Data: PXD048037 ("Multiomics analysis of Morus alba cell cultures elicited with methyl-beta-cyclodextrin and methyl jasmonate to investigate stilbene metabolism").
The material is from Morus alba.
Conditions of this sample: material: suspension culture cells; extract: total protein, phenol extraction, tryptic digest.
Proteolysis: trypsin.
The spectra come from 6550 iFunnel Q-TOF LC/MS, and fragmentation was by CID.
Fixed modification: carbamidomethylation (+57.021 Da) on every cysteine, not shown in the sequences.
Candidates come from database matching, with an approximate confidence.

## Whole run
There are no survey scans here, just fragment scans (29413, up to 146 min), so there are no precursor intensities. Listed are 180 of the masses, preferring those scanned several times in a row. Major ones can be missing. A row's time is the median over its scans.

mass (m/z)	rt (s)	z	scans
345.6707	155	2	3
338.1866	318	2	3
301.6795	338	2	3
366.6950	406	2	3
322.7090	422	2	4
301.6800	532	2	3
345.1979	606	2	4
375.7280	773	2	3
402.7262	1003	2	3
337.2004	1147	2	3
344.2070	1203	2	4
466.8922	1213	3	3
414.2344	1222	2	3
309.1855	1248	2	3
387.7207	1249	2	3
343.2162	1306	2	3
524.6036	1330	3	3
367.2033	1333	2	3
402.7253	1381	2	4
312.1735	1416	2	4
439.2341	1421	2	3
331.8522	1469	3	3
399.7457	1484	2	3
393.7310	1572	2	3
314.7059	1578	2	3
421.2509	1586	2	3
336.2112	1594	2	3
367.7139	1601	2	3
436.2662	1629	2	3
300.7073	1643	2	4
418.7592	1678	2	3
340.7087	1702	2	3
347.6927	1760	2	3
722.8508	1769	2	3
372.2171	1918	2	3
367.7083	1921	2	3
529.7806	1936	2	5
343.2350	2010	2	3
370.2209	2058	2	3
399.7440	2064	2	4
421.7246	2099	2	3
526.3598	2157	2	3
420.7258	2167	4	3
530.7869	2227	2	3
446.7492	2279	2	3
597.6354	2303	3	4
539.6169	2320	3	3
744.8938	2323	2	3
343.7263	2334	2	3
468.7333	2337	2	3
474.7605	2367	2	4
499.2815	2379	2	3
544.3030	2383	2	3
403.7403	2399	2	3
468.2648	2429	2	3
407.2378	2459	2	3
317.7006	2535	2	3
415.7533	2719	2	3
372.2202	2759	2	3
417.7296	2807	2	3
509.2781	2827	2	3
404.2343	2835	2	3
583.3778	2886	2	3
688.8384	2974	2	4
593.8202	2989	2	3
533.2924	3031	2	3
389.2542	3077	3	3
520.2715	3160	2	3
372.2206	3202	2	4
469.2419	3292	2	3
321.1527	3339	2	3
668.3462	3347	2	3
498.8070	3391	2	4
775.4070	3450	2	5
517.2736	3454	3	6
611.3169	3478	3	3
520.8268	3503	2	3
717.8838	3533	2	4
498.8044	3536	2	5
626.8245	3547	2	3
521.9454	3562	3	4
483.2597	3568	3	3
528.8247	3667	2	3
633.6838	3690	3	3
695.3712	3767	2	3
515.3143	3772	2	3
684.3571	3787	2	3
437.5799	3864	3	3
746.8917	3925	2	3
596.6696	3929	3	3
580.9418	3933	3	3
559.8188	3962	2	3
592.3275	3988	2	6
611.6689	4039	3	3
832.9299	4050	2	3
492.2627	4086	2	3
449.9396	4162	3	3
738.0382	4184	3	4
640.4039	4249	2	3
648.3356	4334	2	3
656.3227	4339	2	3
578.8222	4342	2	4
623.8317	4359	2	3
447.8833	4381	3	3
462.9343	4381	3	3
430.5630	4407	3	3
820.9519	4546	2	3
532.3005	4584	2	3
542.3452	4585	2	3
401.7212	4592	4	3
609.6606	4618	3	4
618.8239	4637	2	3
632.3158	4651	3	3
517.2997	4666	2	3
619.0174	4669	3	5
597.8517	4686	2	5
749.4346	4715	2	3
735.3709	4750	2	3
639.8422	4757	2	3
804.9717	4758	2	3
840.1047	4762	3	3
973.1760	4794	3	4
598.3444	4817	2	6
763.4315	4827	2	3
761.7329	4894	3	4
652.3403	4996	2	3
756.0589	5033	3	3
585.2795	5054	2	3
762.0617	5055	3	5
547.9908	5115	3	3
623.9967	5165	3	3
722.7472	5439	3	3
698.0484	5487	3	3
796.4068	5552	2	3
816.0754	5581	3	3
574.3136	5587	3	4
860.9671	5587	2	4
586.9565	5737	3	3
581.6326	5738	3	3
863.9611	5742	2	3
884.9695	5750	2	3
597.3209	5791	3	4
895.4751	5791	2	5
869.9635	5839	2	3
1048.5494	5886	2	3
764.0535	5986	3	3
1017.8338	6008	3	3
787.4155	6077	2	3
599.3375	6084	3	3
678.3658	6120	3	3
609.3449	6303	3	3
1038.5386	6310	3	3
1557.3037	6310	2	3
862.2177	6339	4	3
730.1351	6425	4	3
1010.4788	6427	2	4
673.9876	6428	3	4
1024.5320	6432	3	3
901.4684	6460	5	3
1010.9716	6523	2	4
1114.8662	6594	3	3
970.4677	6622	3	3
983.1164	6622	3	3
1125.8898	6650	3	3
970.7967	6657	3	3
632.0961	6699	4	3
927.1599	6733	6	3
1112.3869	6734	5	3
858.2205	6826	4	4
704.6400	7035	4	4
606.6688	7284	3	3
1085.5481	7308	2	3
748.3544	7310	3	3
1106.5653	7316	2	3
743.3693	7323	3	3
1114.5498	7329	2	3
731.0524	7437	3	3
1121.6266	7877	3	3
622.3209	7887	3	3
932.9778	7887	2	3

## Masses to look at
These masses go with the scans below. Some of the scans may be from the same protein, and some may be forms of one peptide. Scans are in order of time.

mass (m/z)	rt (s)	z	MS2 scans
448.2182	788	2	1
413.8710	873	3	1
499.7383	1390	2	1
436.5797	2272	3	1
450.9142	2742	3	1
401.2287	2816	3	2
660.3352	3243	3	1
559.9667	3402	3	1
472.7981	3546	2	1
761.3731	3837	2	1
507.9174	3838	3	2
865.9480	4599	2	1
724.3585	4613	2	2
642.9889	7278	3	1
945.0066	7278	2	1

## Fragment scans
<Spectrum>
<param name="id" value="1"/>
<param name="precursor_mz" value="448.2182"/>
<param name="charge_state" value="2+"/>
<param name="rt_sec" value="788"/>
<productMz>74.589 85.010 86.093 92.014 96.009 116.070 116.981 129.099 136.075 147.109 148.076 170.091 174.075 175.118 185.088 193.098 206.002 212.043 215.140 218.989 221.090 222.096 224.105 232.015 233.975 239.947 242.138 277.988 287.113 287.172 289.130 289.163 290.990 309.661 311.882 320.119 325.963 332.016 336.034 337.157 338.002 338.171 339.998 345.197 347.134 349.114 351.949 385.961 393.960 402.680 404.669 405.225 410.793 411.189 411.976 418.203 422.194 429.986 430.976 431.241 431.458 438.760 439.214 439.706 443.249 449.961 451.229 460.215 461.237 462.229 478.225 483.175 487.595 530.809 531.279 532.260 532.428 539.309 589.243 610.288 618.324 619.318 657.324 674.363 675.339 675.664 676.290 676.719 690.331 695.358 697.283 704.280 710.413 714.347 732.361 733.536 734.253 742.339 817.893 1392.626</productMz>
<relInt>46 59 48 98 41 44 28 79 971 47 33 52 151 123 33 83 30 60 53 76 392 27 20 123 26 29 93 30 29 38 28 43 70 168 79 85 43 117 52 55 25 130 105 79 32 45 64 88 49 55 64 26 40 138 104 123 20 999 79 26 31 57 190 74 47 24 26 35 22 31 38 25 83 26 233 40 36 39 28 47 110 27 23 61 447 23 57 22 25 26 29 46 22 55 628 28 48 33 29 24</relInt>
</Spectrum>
Identified fragments:
y1	175.12
y2	289.16
y3	418.20
y4	531.28
y5	618.32
y5^2+	309.66
y6	675.34
y6^2+	338.17
y7	732.36
b2	221.09
b5	478.23
y6-H2O	657.32
y7-H2O	714.35
b4-H2O	347.13
b5-H2O	460.22
b7-NH3	704.28
a2	193.10
precursor-H2O^2+	439.21
precursor-NH3^2+	439.71
imm Y	136.08
b2 M+1	222.10
What it could be:
  YGGSLENR (confident, 99%)
From: Putative 12-oxophytodienoate reductase 11 (L484_014299, W9S0R4, Morus notabilis)

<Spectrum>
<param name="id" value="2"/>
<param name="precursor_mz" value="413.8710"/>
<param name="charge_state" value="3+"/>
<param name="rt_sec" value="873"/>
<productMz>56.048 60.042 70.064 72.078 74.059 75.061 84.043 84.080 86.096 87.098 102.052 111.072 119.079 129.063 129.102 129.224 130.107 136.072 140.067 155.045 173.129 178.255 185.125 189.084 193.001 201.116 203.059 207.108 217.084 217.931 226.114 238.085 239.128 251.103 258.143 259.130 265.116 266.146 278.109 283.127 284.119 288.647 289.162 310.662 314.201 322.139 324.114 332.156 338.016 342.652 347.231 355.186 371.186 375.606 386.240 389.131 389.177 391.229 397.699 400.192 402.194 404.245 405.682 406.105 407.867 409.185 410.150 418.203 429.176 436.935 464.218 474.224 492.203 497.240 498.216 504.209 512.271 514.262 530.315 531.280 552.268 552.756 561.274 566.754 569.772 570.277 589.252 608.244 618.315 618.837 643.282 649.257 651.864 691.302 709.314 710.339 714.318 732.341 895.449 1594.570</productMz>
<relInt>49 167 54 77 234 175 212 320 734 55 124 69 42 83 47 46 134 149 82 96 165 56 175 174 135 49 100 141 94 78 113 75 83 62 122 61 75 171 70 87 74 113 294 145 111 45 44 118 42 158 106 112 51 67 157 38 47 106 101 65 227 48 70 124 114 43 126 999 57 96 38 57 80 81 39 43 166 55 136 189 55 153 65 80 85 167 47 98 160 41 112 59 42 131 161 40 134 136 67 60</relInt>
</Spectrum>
Relative to scan 1, this peptide measures about 344.17 Da heavier. The peaks in common include scan 1's y2, y3, y4 and y5.
Identified fragments:
y2	289.16
y3	418.20
y4	531.28
y4^2+	266.15
y5	618.32
y9^2+	512.27
y10^2+	569.77
b2	217.08
b7	709.31
y3-H2O	400.19
y4-NH3	514.26
y10-NH3^2+	561.27
b7-H2O	691.30
a1	74.06
a2	189.08
precursor-H2O^3+	407.87
int. GSL	258.14
imm E-H2O	84.04
imm K-NH3	84.08
imm L/I	86.10
What it could be:
  TDKYGGSLENR (confident, 99%)
From: Putative 12-oxophytodienoate reductase 11 (L484_014299, W9S0R4, Morus notabilis)

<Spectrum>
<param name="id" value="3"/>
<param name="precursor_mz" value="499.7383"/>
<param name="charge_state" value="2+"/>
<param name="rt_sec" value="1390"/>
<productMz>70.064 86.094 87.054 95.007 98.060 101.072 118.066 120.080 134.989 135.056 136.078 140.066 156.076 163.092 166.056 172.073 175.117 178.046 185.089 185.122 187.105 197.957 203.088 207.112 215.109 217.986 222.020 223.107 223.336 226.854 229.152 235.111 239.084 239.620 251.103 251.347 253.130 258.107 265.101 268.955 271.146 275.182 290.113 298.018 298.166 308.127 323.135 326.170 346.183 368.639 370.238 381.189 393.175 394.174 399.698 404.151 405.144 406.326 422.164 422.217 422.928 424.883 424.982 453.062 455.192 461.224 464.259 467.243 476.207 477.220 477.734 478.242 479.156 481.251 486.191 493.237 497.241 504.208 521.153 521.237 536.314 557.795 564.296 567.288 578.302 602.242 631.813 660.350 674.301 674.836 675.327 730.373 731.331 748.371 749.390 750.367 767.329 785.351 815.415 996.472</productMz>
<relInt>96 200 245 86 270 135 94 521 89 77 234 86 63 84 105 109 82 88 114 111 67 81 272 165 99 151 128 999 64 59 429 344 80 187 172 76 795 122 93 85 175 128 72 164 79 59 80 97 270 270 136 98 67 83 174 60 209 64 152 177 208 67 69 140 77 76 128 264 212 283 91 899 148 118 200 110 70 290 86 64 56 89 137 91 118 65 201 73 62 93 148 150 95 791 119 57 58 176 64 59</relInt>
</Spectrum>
Identified fragments:
y1	156.08
y2	253.13
y3	381.19
y4	478.24
y4^2+	239.62
y6^2+	346.18
y7	748.37
b2	251.10
b3	308.13
b4	422.16
b5	521.24
b3-H2O	290.11
b4-H2O	404.15
b4-NH3	405.14
b5-NH3	504.21
a2	223.11
a4	394.17
a5	493.24
imm P	70.06
imm N	87.05
imm Q	101.07
imm Y	136.08
What it could be:
  SYGNVPQPH (confident, 99%)
From: Putative 12-oxophytodienoate reductase 11 (L484_014299, W9S0R4, Morus notabilis)

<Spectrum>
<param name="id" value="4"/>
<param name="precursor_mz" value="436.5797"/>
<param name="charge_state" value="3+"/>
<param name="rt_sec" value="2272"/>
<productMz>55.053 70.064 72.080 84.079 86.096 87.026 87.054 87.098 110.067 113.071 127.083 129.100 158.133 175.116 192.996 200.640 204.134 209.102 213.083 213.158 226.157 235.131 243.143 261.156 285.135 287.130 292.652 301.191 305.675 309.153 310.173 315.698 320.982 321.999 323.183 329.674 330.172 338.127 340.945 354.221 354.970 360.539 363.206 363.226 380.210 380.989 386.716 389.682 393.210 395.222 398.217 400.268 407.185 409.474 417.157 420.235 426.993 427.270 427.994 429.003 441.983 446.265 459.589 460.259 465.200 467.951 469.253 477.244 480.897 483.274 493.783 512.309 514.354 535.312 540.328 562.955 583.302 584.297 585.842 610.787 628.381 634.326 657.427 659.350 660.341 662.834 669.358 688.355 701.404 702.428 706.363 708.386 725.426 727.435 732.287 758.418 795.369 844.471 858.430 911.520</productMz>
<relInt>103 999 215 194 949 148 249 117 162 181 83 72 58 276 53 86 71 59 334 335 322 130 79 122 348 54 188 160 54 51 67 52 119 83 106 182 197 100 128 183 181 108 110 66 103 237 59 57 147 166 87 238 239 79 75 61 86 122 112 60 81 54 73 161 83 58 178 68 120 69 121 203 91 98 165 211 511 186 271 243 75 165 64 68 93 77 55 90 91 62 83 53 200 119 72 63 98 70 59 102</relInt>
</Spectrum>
Identified fragments:
y1	175.12
y3	400.27
y3^2+	200.64
y5	628.38
y6	725.43
y7^2+	420.24
y9^2+	512.31
y10^2+	585.84
b2	285.14
b3	398.22
b4	469.25
b4^2+	235.13
b5	583.30
b7	795.37
b3-H2O	380.21
b7-NH3^2+	389.68
imm P	70.06
imm L/I	86.10
imm N	87.05
imm L/I M+1	87.10
What it could be:
  HFLANPDLPKR (confident, 99%)
From: Putative 12-oxophytodienoate reductase 11 (L484_014299, W9S0R4, Morus notabilis)

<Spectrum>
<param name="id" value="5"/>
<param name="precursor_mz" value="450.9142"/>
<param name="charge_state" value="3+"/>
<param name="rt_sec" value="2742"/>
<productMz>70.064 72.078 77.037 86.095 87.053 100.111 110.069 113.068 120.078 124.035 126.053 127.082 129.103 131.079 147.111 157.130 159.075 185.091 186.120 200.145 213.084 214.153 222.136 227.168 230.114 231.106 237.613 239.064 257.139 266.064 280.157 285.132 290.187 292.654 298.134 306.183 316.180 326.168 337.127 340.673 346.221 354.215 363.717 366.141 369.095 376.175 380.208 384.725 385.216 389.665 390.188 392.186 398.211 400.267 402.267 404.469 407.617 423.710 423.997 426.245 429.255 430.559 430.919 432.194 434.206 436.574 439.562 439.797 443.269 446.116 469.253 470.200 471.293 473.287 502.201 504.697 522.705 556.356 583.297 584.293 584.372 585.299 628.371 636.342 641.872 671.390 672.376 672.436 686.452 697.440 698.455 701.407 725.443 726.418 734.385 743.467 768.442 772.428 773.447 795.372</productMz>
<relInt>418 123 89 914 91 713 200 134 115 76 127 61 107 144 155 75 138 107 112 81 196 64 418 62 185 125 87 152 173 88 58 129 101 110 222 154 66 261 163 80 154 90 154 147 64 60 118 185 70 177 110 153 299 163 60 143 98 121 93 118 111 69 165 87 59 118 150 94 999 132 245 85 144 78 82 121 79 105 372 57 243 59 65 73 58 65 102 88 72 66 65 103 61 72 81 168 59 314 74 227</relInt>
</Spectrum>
Against scan 4, this peptide measures about 43.00 Da heavier. Recurring here: that scan's b2, b3, b4, b5 and b7. Moved by the same mass, divided by the ion's charge: scan 4's y3 to 443.27, y3^2+ to 222.14, y5 to 671.39, y6 to 768.44.
Identified fragments:
y2	346.22
y3	443.27
y3^2+	222.14
y4	556.36
y5	671.39
y6	768.44
y6^2+	384.73
b2	285.13
b3	398.21
b4	469.25
b5	583.30
b6^2+	340.67
b7	795.37
y3-NH3	426.25
b3-H2O	380.21
a2	257.14
int. PDL	326.17
imm P	70.06
imm L/I	86.10
imm N	87.05
imm H	110.07
imm F	120.08
What it could be:
  HFLANPDLPK(+43.01)R (probable, 90%)
From: Putative 12-oxophytodienoate reductase 11 (L484_014299, W9S0R4, Morus notabilis)

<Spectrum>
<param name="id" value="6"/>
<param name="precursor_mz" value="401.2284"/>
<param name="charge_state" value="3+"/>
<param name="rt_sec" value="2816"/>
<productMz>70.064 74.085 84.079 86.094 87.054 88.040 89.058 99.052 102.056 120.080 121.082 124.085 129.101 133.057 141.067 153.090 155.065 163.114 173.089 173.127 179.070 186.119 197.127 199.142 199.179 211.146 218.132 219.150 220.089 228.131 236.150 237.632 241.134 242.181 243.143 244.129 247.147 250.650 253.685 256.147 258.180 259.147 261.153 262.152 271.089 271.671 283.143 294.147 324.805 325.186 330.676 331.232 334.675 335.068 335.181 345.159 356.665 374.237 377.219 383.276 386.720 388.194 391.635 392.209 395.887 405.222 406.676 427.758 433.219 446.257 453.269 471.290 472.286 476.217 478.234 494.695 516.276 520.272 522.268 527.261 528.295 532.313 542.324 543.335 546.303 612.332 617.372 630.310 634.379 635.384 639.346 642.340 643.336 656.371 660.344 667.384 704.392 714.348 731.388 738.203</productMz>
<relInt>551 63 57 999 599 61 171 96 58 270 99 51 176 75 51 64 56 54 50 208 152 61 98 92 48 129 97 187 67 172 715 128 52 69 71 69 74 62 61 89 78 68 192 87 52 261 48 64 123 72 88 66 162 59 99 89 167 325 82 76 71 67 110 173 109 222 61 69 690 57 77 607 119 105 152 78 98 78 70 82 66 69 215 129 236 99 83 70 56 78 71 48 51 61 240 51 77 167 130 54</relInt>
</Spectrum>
Identified fragments:
y2	261.15
y3	374.24
y4	471.29
y4^2+	236.15
y5	542.32
y5^2+	271.67
y6	656.37
b3	433.22
b4	546.30
b5	660.34
b5^2+	330.68
b6	731.39
b9^2+	528.30
y1-H2O	129.10
y2-H2O	243.14
y2-NH3	244.13
y6-NH3	639.35
b5-H2O	642.34
b6-NH3	714.35
a3	405.22
int. PL	211.15
int. PLN	325.19
imm P	70.06
imm L/I	86.09
imm N	87.05
imm E	102.06
imm F	120.08
What it could be:
  RFELNAPLNK (confident, 99%)
From: Putative 12-oxophytodienoate reductase 11 (L484_014299, W9S0R4, Morus notabilis)

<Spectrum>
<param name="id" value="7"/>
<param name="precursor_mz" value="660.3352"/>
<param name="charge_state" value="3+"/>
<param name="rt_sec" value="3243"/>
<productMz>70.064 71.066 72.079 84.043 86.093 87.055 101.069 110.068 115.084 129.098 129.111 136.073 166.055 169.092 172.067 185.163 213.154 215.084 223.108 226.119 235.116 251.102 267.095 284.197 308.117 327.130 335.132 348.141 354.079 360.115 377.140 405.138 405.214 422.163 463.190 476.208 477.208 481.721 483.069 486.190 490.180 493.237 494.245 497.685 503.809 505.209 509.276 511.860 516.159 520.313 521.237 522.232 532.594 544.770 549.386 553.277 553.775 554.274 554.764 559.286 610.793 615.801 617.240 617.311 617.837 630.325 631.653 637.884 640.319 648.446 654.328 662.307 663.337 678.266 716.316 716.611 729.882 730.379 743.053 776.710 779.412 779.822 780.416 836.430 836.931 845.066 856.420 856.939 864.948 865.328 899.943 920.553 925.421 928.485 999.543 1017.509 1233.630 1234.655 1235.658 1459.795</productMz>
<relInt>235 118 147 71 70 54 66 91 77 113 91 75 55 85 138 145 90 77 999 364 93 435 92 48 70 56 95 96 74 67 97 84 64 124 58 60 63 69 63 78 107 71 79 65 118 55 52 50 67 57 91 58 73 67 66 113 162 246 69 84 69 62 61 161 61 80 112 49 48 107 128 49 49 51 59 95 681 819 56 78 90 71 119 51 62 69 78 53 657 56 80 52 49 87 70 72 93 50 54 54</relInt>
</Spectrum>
Against scan 3, the neutral mass is about 980.52 Da heavier. The peaks in common include that scan's b2, b4 and b5. Moved by the same mass, divided by the ion's charge: scan 3's y2 to 1233.63 (y10 here), y4^2+ to 729.88 (y12^2+ here), y6^2+ to 836.43 (y14^2+ here).
Identified fragments:
y4	553.28
y7	928.49
y8	999.54
y10	1233.63
y10^2+	617.31
y12^2+	729.88
y13^2+	779.41
y14^2+	836.43
y15^2+	864.95
b2	251.10
b4	422.16
b5	521.24
y15-NH3^2+	856.42
b4-NH3	405.14
b9-H2O^2+	481.72
a2	223.11
a5	493.24
precursor-H2O^3+	654.33
int. AVL	284.20
int. YGN	335.13
imm P	70.06
imm V	72.08
imm N	87.06
imm Q	101.07
imm H	110.07
imm Y	136.07
y12^2+ M+1	730.38
y14^2+ M+1	836.93
What it could be:
  SYGNVPQPHAVLYYSQR (confident, 99%)
From: Putative 12-oxophytodienoate reductase 11 (L484_014299, W9S0R4, Morus notabilis)

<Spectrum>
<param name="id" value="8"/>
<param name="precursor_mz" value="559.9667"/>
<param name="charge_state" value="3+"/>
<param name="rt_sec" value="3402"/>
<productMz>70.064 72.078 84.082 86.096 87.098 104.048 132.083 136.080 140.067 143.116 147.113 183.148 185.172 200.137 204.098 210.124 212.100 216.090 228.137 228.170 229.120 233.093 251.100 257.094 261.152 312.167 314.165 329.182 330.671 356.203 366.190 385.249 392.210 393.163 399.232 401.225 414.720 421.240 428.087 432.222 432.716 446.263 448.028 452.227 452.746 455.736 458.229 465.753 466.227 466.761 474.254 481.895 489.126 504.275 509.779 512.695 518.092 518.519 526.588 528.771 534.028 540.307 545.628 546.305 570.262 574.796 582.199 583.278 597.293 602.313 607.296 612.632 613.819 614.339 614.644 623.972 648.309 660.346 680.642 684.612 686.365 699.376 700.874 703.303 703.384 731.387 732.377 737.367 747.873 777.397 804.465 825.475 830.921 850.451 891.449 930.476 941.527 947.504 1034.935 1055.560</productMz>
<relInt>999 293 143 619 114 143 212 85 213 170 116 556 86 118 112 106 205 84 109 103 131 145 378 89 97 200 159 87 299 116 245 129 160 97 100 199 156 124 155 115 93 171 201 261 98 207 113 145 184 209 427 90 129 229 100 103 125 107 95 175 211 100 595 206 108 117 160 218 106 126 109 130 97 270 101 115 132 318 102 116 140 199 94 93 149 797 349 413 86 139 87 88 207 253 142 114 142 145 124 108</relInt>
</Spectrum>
Against scan 6, this peptide measures about 476.21 Da heavier. Shared peaks include scan 6's b4, b5, b5^2+ and b6. Shifted by that mass, divided by the ion's charge: that scan's y2 to 737.37 (y5 here), y3 to 850.45 (y6 here), y4 to 947.50 (y7 here), y4^2+ to 474.25 (y7^2+ here), y5^2+ to 509.78 (y8^2+ here).
Identified fragments:
y3	452.23
y4^2+	312.17
y5	737.37
y6	850.45
y7	947.50
y7^2+	474.25
y8^2+	509.78
b4	546.31
b5	660.35
b5^2+	330.67
b6	731.39
b6^2+	366.19
b7^2+	414.72
b8	941.53
b9	1055.56
y7-NH3	930.48
b11-H2O^2+	686.37
a6	703.38
int. LNK(+43.01)	399.23
imm P	70.06
imm L/I	86.10
imm L/I M+1	87.10
What it could be:
  RFELNAPLNK(+43.01)YNR (probable, 90%)
From: Putative 12-oxophytodienoate reductase 11 (L484_014299, W9S0R4, Morus notabilis)

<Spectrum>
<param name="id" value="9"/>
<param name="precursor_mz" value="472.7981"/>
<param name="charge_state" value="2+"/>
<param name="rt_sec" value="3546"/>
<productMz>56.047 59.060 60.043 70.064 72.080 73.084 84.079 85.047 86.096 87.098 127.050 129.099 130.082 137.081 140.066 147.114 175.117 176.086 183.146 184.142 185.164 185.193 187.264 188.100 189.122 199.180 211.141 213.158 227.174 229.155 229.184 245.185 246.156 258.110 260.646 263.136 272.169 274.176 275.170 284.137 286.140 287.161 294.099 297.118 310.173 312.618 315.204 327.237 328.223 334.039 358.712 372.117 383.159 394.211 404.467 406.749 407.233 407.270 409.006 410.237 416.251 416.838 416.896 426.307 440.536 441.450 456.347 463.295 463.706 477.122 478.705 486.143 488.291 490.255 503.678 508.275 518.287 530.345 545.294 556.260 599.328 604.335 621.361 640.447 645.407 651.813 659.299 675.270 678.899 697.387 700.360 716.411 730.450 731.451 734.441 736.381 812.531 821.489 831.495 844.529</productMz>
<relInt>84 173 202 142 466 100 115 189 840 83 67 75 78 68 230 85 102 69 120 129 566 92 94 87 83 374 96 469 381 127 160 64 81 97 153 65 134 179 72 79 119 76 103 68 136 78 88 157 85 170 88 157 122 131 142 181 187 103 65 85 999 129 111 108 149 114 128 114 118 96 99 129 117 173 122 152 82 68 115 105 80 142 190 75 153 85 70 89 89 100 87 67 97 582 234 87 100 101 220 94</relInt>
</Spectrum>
Identified fragments:
y1	147.11
y2	310.17
y3	407.23
y4	508.28
y5	621.36
y6	734.44
y7	831.50
y7^2+	416.25
b2	211.14
y5-NH3	604.34
a2	183.15
int. LIT	328.22
imm P	70.06
imm L/I	86.10
imm L/I M+1	87.10
What it could be:
  IPLITPYK (confident, 99%)
From: a variant or close relative of Putative 12-oxophytodienoate reductase 11 (L484_014299, W9S0R4, Morus notabilis)

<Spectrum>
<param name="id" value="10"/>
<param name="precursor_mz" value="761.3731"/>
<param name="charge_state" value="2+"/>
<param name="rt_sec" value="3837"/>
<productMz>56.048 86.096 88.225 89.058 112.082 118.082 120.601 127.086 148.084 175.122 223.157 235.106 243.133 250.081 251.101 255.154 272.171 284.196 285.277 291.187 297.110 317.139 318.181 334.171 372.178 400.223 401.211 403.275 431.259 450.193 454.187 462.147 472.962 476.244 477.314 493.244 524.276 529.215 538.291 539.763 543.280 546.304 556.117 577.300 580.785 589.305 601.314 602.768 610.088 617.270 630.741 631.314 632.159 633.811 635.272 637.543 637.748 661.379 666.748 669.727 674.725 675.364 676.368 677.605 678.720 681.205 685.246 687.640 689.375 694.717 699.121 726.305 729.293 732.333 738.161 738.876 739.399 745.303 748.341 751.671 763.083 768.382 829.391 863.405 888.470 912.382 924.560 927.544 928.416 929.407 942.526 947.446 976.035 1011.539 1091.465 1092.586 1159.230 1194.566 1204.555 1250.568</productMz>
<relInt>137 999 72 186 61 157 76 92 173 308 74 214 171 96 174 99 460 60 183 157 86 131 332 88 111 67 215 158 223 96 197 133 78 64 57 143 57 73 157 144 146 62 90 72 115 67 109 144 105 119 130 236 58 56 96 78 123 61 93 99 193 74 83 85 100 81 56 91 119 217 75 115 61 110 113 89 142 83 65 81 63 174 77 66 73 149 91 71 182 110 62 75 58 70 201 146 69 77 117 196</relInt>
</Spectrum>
Identified fragments:
y1	175.12
y2	272.17
y3	401.21
y5	631.31
y6	768.38
y7	928.42
y8	1091.47
y9	1204.56
b3	318.18
b4	431.26
b10	1250.57
int. GIL	284.20
imm L/I	86.10
What it could be:
  FGILYCHMVEPR (confident, 99%)
From: Putative 12-oxophytodienoate reductase 11 (L484_014299, W9S0R4, Morus notabilis)

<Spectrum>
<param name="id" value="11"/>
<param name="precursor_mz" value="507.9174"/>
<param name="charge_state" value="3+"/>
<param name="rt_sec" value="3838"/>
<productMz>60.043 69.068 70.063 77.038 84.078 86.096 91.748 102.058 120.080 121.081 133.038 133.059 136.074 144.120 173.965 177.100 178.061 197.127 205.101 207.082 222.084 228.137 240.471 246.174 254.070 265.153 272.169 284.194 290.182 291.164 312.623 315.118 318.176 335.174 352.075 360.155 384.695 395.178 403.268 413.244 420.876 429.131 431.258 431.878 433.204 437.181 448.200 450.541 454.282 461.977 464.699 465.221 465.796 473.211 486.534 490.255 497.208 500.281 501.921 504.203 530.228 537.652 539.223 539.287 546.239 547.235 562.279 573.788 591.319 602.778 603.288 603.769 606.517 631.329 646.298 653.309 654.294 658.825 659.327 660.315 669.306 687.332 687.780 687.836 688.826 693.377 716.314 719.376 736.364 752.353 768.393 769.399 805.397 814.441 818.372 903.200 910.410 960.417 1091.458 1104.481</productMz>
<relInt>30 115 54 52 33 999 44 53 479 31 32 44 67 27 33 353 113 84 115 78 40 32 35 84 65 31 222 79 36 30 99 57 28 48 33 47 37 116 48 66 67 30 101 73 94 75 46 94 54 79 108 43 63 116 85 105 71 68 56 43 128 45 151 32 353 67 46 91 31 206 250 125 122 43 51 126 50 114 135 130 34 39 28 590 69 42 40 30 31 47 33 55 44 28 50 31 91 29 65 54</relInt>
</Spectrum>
Same neutral mass as scan 10, in a different charge state and at about the same time. Recurring here: scan 10's b3, b4, y2, y5, y6 and y8.
Identified fragments:
y2	272.17
y4	500.28
y5	631.33
y6	768.39
y6^2+	384.70
y8	1091.46
y8^2+	546.24
y9^2+	602.78
y10^2+	659.33
y11^2+	687.84
b2	205.10
b3	318.18
b4	431.26
y7-H2O	910.41
a2	177.10
a3	290.18
a4	403.27
precursor-H2O^3+	501.92
int. GIL	284.19
int. MVE	360.16
int. LYC	437.18
imm P	70.06
imm L/I	86.10
imm F	120.08
imm Y	136.07
What it could be:
  FGILYCHMVEPR (confident, 99%)
From: Putative 12-oxophytodienoate reductase 11 (L484_014299, W9S0R4, Morus notabilis)

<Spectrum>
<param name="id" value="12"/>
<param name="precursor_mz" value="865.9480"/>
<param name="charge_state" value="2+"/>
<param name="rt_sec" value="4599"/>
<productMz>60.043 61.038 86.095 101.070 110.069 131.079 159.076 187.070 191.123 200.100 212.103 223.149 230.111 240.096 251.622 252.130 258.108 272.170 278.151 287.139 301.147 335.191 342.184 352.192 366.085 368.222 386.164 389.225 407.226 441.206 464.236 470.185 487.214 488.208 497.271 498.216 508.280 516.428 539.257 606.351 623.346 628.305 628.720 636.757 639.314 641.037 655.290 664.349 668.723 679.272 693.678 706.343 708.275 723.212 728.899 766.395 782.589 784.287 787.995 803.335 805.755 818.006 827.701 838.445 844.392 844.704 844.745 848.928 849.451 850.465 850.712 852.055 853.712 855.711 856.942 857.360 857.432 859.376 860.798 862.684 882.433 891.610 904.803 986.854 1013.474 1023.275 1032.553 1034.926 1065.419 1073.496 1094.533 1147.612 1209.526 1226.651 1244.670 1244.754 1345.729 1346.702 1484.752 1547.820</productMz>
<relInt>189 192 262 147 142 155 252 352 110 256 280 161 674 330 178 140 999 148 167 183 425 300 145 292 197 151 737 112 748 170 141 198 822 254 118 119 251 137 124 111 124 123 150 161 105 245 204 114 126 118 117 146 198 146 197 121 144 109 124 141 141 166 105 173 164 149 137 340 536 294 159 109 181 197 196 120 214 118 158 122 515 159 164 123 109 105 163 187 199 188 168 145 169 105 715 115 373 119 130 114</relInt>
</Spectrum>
Identified fragments:
y3	407.23
y4	508.28
y5	639.31
y7	849.45
y10	1147.61
y11	1244.67
y12	1345.73
b2	187.07
b3	258.11
b4	386.16
b5	487.21
b9	882.43
y11-H2O	1226.65
y12-H2O^2+	664.35
b3-H2O	240.10
b5-NH3	470.19
a2	159.08
a3	230.11
precursor-H2O^2+	856.94
precursor-NH3^2+	857.43
int. AQT	301.15
int. PLM	342.18
imm S	60.04
imm L/I	86.10
imm Q	101.07
What it could be:
  (+42.01)-GSAQTPANIPLMTPYK (confident, 99%)
From: Putative 12-oxophytodienoate reductase 11 (L484_014299, W9S0R4, Morus notabilis)

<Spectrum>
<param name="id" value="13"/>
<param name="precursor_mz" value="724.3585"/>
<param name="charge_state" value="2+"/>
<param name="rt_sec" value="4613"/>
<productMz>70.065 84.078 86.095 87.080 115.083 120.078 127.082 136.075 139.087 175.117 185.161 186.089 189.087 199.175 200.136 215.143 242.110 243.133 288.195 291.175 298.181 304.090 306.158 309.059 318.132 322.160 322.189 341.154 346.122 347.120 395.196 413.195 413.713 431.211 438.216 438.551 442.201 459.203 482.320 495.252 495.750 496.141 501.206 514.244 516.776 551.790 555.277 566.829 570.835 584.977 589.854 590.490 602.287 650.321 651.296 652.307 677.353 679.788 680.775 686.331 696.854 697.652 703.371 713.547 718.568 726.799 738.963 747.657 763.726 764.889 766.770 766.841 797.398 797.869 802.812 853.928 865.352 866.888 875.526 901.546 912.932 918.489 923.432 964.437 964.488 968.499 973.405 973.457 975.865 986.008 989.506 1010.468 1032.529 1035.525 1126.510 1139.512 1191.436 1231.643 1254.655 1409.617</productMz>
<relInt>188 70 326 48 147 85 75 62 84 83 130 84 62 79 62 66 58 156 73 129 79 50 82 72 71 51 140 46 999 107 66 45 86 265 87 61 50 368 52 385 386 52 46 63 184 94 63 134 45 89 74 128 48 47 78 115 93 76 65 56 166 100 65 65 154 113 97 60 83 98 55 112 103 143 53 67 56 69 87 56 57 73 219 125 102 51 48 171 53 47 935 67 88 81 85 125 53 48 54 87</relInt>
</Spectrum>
Identified fragments:
y1	175.12
y2	322.19
y5	651.30
y8	989.51
y8^2+	495.25
y9^2+	551.79
y10	1231.64
b3	346.12
b4	459.20
b7	797.40
b10	1126.51
y7-NH3^2+	438.22
a2	189.09
a3	318.13
a4	431.21
imm P	70.07
imm L/I	86.10
imm F	120.08
y8^2+ M+1	495.75
What it could be:
  TDEIPQIVN(+0.98)DFR (possible, 50%)
  TDEIPQ(+0.98)IVNDFR (possible, 40%)
From: Putative 12-oxophytodienoate reductase 11 (L484_014299, W9S0R4, Morus notabilis) (or a close relative)

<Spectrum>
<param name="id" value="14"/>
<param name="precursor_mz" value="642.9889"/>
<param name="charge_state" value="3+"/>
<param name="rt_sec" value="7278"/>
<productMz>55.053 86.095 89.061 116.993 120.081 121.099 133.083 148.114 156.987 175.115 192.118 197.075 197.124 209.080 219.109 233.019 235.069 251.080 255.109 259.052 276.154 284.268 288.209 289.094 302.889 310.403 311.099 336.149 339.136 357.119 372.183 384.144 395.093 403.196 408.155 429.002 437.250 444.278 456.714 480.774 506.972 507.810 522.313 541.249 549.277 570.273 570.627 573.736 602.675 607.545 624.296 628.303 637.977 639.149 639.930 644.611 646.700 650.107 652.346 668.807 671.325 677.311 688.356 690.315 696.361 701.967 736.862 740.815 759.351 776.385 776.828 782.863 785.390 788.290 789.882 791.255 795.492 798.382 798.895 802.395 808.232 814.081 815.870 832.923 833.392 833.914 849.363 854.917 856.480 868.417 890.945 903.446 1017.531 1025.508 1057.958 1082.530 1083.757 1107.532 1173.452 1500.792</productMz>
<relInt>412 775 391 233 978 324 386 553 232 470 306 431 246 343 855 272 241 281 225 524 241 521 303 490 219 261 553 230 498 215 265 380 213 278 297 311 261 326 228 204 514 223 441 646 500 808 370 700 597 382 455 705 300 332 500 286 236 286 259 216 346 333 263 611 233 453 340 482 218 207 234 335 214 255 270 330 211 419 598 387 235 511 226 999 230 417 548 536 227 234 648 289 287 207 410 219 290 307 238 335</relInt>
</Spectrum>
Identified fragments:
y1	175.12
y6	688.36
y7	802.40
y8	903.45
y12^2+	677.31
y14^2+	798.38
y15^2+	854.92
b2	219.11
y3-NH3	372.18
y6-NH3	671.33
y12-NH3^2+	668.81
b10-H2O	1107.53
imm L/I	86.10
imm F	120.08
What it could be:
  FALEIVEAITNEIGVDR with a calcium ion in place of two protons (+37.947 Da); the site is not settled (possible, 40%)
From: Putative 12-oxophytodienoate reductase 11 (L484_014299, W9S0R4, Morus notabilis), if the peptide is right

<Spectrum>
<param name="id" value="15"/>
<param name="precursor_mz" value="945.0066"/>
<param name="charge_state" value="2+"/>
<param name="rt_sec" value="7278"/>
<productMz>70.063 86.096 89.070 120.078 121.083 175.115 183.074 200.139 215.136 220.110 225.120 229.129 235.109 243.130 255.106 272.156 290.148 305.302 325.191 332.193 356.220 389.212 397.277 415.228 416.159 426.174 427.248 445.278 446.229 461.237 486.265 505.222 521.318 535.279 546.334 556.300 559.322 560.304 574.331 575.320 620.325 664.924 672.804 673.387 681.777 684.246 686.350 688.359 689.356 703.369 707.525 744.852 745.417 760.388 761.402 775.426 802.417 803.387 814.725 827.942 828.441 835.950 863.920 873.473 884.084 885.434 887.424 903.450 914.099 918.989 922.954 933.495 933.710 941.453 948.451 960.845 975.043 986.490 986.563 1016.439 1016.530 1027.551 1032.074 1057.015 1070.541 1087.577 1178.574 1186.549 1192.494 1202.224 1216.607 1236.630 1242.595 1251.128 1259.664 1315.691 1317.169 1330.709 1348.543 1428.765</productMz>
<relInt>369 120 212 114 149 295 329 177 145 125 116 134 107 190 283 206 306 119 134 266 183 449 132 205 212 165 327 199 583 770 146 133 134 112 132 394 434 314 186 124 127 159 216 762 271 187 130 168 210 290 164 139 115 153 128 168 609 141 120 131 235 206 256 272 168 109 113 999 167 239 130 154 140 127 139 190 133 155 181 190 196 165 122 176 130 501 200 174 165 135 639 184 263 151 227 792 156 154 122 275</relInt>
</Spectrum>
Identified fragments:
y2	290.15
y3	389.21
y4	446.23
y5	559.32
y6	688.36
y7	802.42
y8	903.45
y9	1016.53
y10	1087.58
y11	1216.61
y12	1315.69
y13	1428.77
y15^2+	835.95
b3	332.19
b4	461.24
b5	574.33
b6	673.39
b8	873.47
b9	986.56
b12	1330.71
y8-H2O	885.43
y10-NH3	1070.54
y10-H2O^2+	535.28
int. LEI	356.22
imm L/I	86.10
imm F	120.08
What it could be:
  FALEIVEAITNEIGVDR (confident, 99%)
From: Putative 12-oxophytodienoate reductase 11 (L484_014299, W9S0R4, Morus notabilis)

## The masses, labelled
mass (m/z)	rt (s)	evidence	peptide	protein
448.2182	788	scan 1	YGGSLENR	Putative 12-oxophytodienoate reductase 11 (W9S0R4)
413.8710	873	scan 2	TDKYGGSLENR	Putative 12-oxophytodienoate reductase 11 (W9S0R4)
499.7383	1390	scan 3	SYGNVPQPH	Putative 12-oxophytodienoate reductase 11 (W9S0R4)
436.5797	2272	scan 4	HFLANPDLPKR	Putative 12-oxophytodienoate reductase 11 (W9S0R4)
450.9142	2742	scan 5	HFLANPDLPK(+43.01)R	Putative 12-oxophytodienoate reductase 11 (W9S0R4)
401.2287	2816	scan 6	RFELNAPLNK	Putative 12-oxophytodienoate reductase 11 (W9S0R4)
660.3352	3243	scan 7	SYGNVPQPHAVLYYSQR	Putative 12-oxophytodienoate reductase 11 (W9S0R4)
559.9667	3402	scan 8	RFELNAPLNK(+43.01)YNR	Putative 12-oxophytodienoate reductase 11 (W9S0R4)
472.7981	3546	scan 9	IPLITPYK	a variant or close relative of Putative 12-oxophytodienoate reductase 11 (W9S0R4)
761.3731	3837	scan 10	FGILYCHMVEPR	Putative 12-oxophytodienoate reductase 11 (W9S0R4)
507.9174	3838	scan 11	FGILYCHMVEPR	Putative 12-oxophytodienoate reductase 11 (W9S0R4)
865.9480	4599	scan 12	(+42.01)-GSAQTPANIPLMTPYK	Putative 12-oxophytodienoate reductase 11 (W9S0R4)
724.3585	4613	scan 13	TDEIPQIVN(+0.98)DFR (site uncertain)	Putative 12-oxophytodienoate reductase 11 (W9S0R4) (or a close relative)
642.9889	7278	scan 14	FALEIVEAITNEIGVDR plus a calcium ion in place of two protons (+37.947 Da), site not determined (only a guess)	Putative 12-oxophytodienoate reductase 11 (W9S0R4), if the peptide is right
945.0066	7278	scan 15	FALEIVEAITNEIGVDR	Putative 12-oxophytodienoate reductase 11 (W9S0R4)

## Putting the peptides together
- Scans 1, 2, 3, 4, 5, 6, 7, 8, 9, 10, 11, 12, 13 and 15: 12 peptides of Putative 12-oxophytodienoate reductase 11 (L484_014299, W9S0R4, Morus notabilis) or of its close relatives. Scan 14 may belong here too.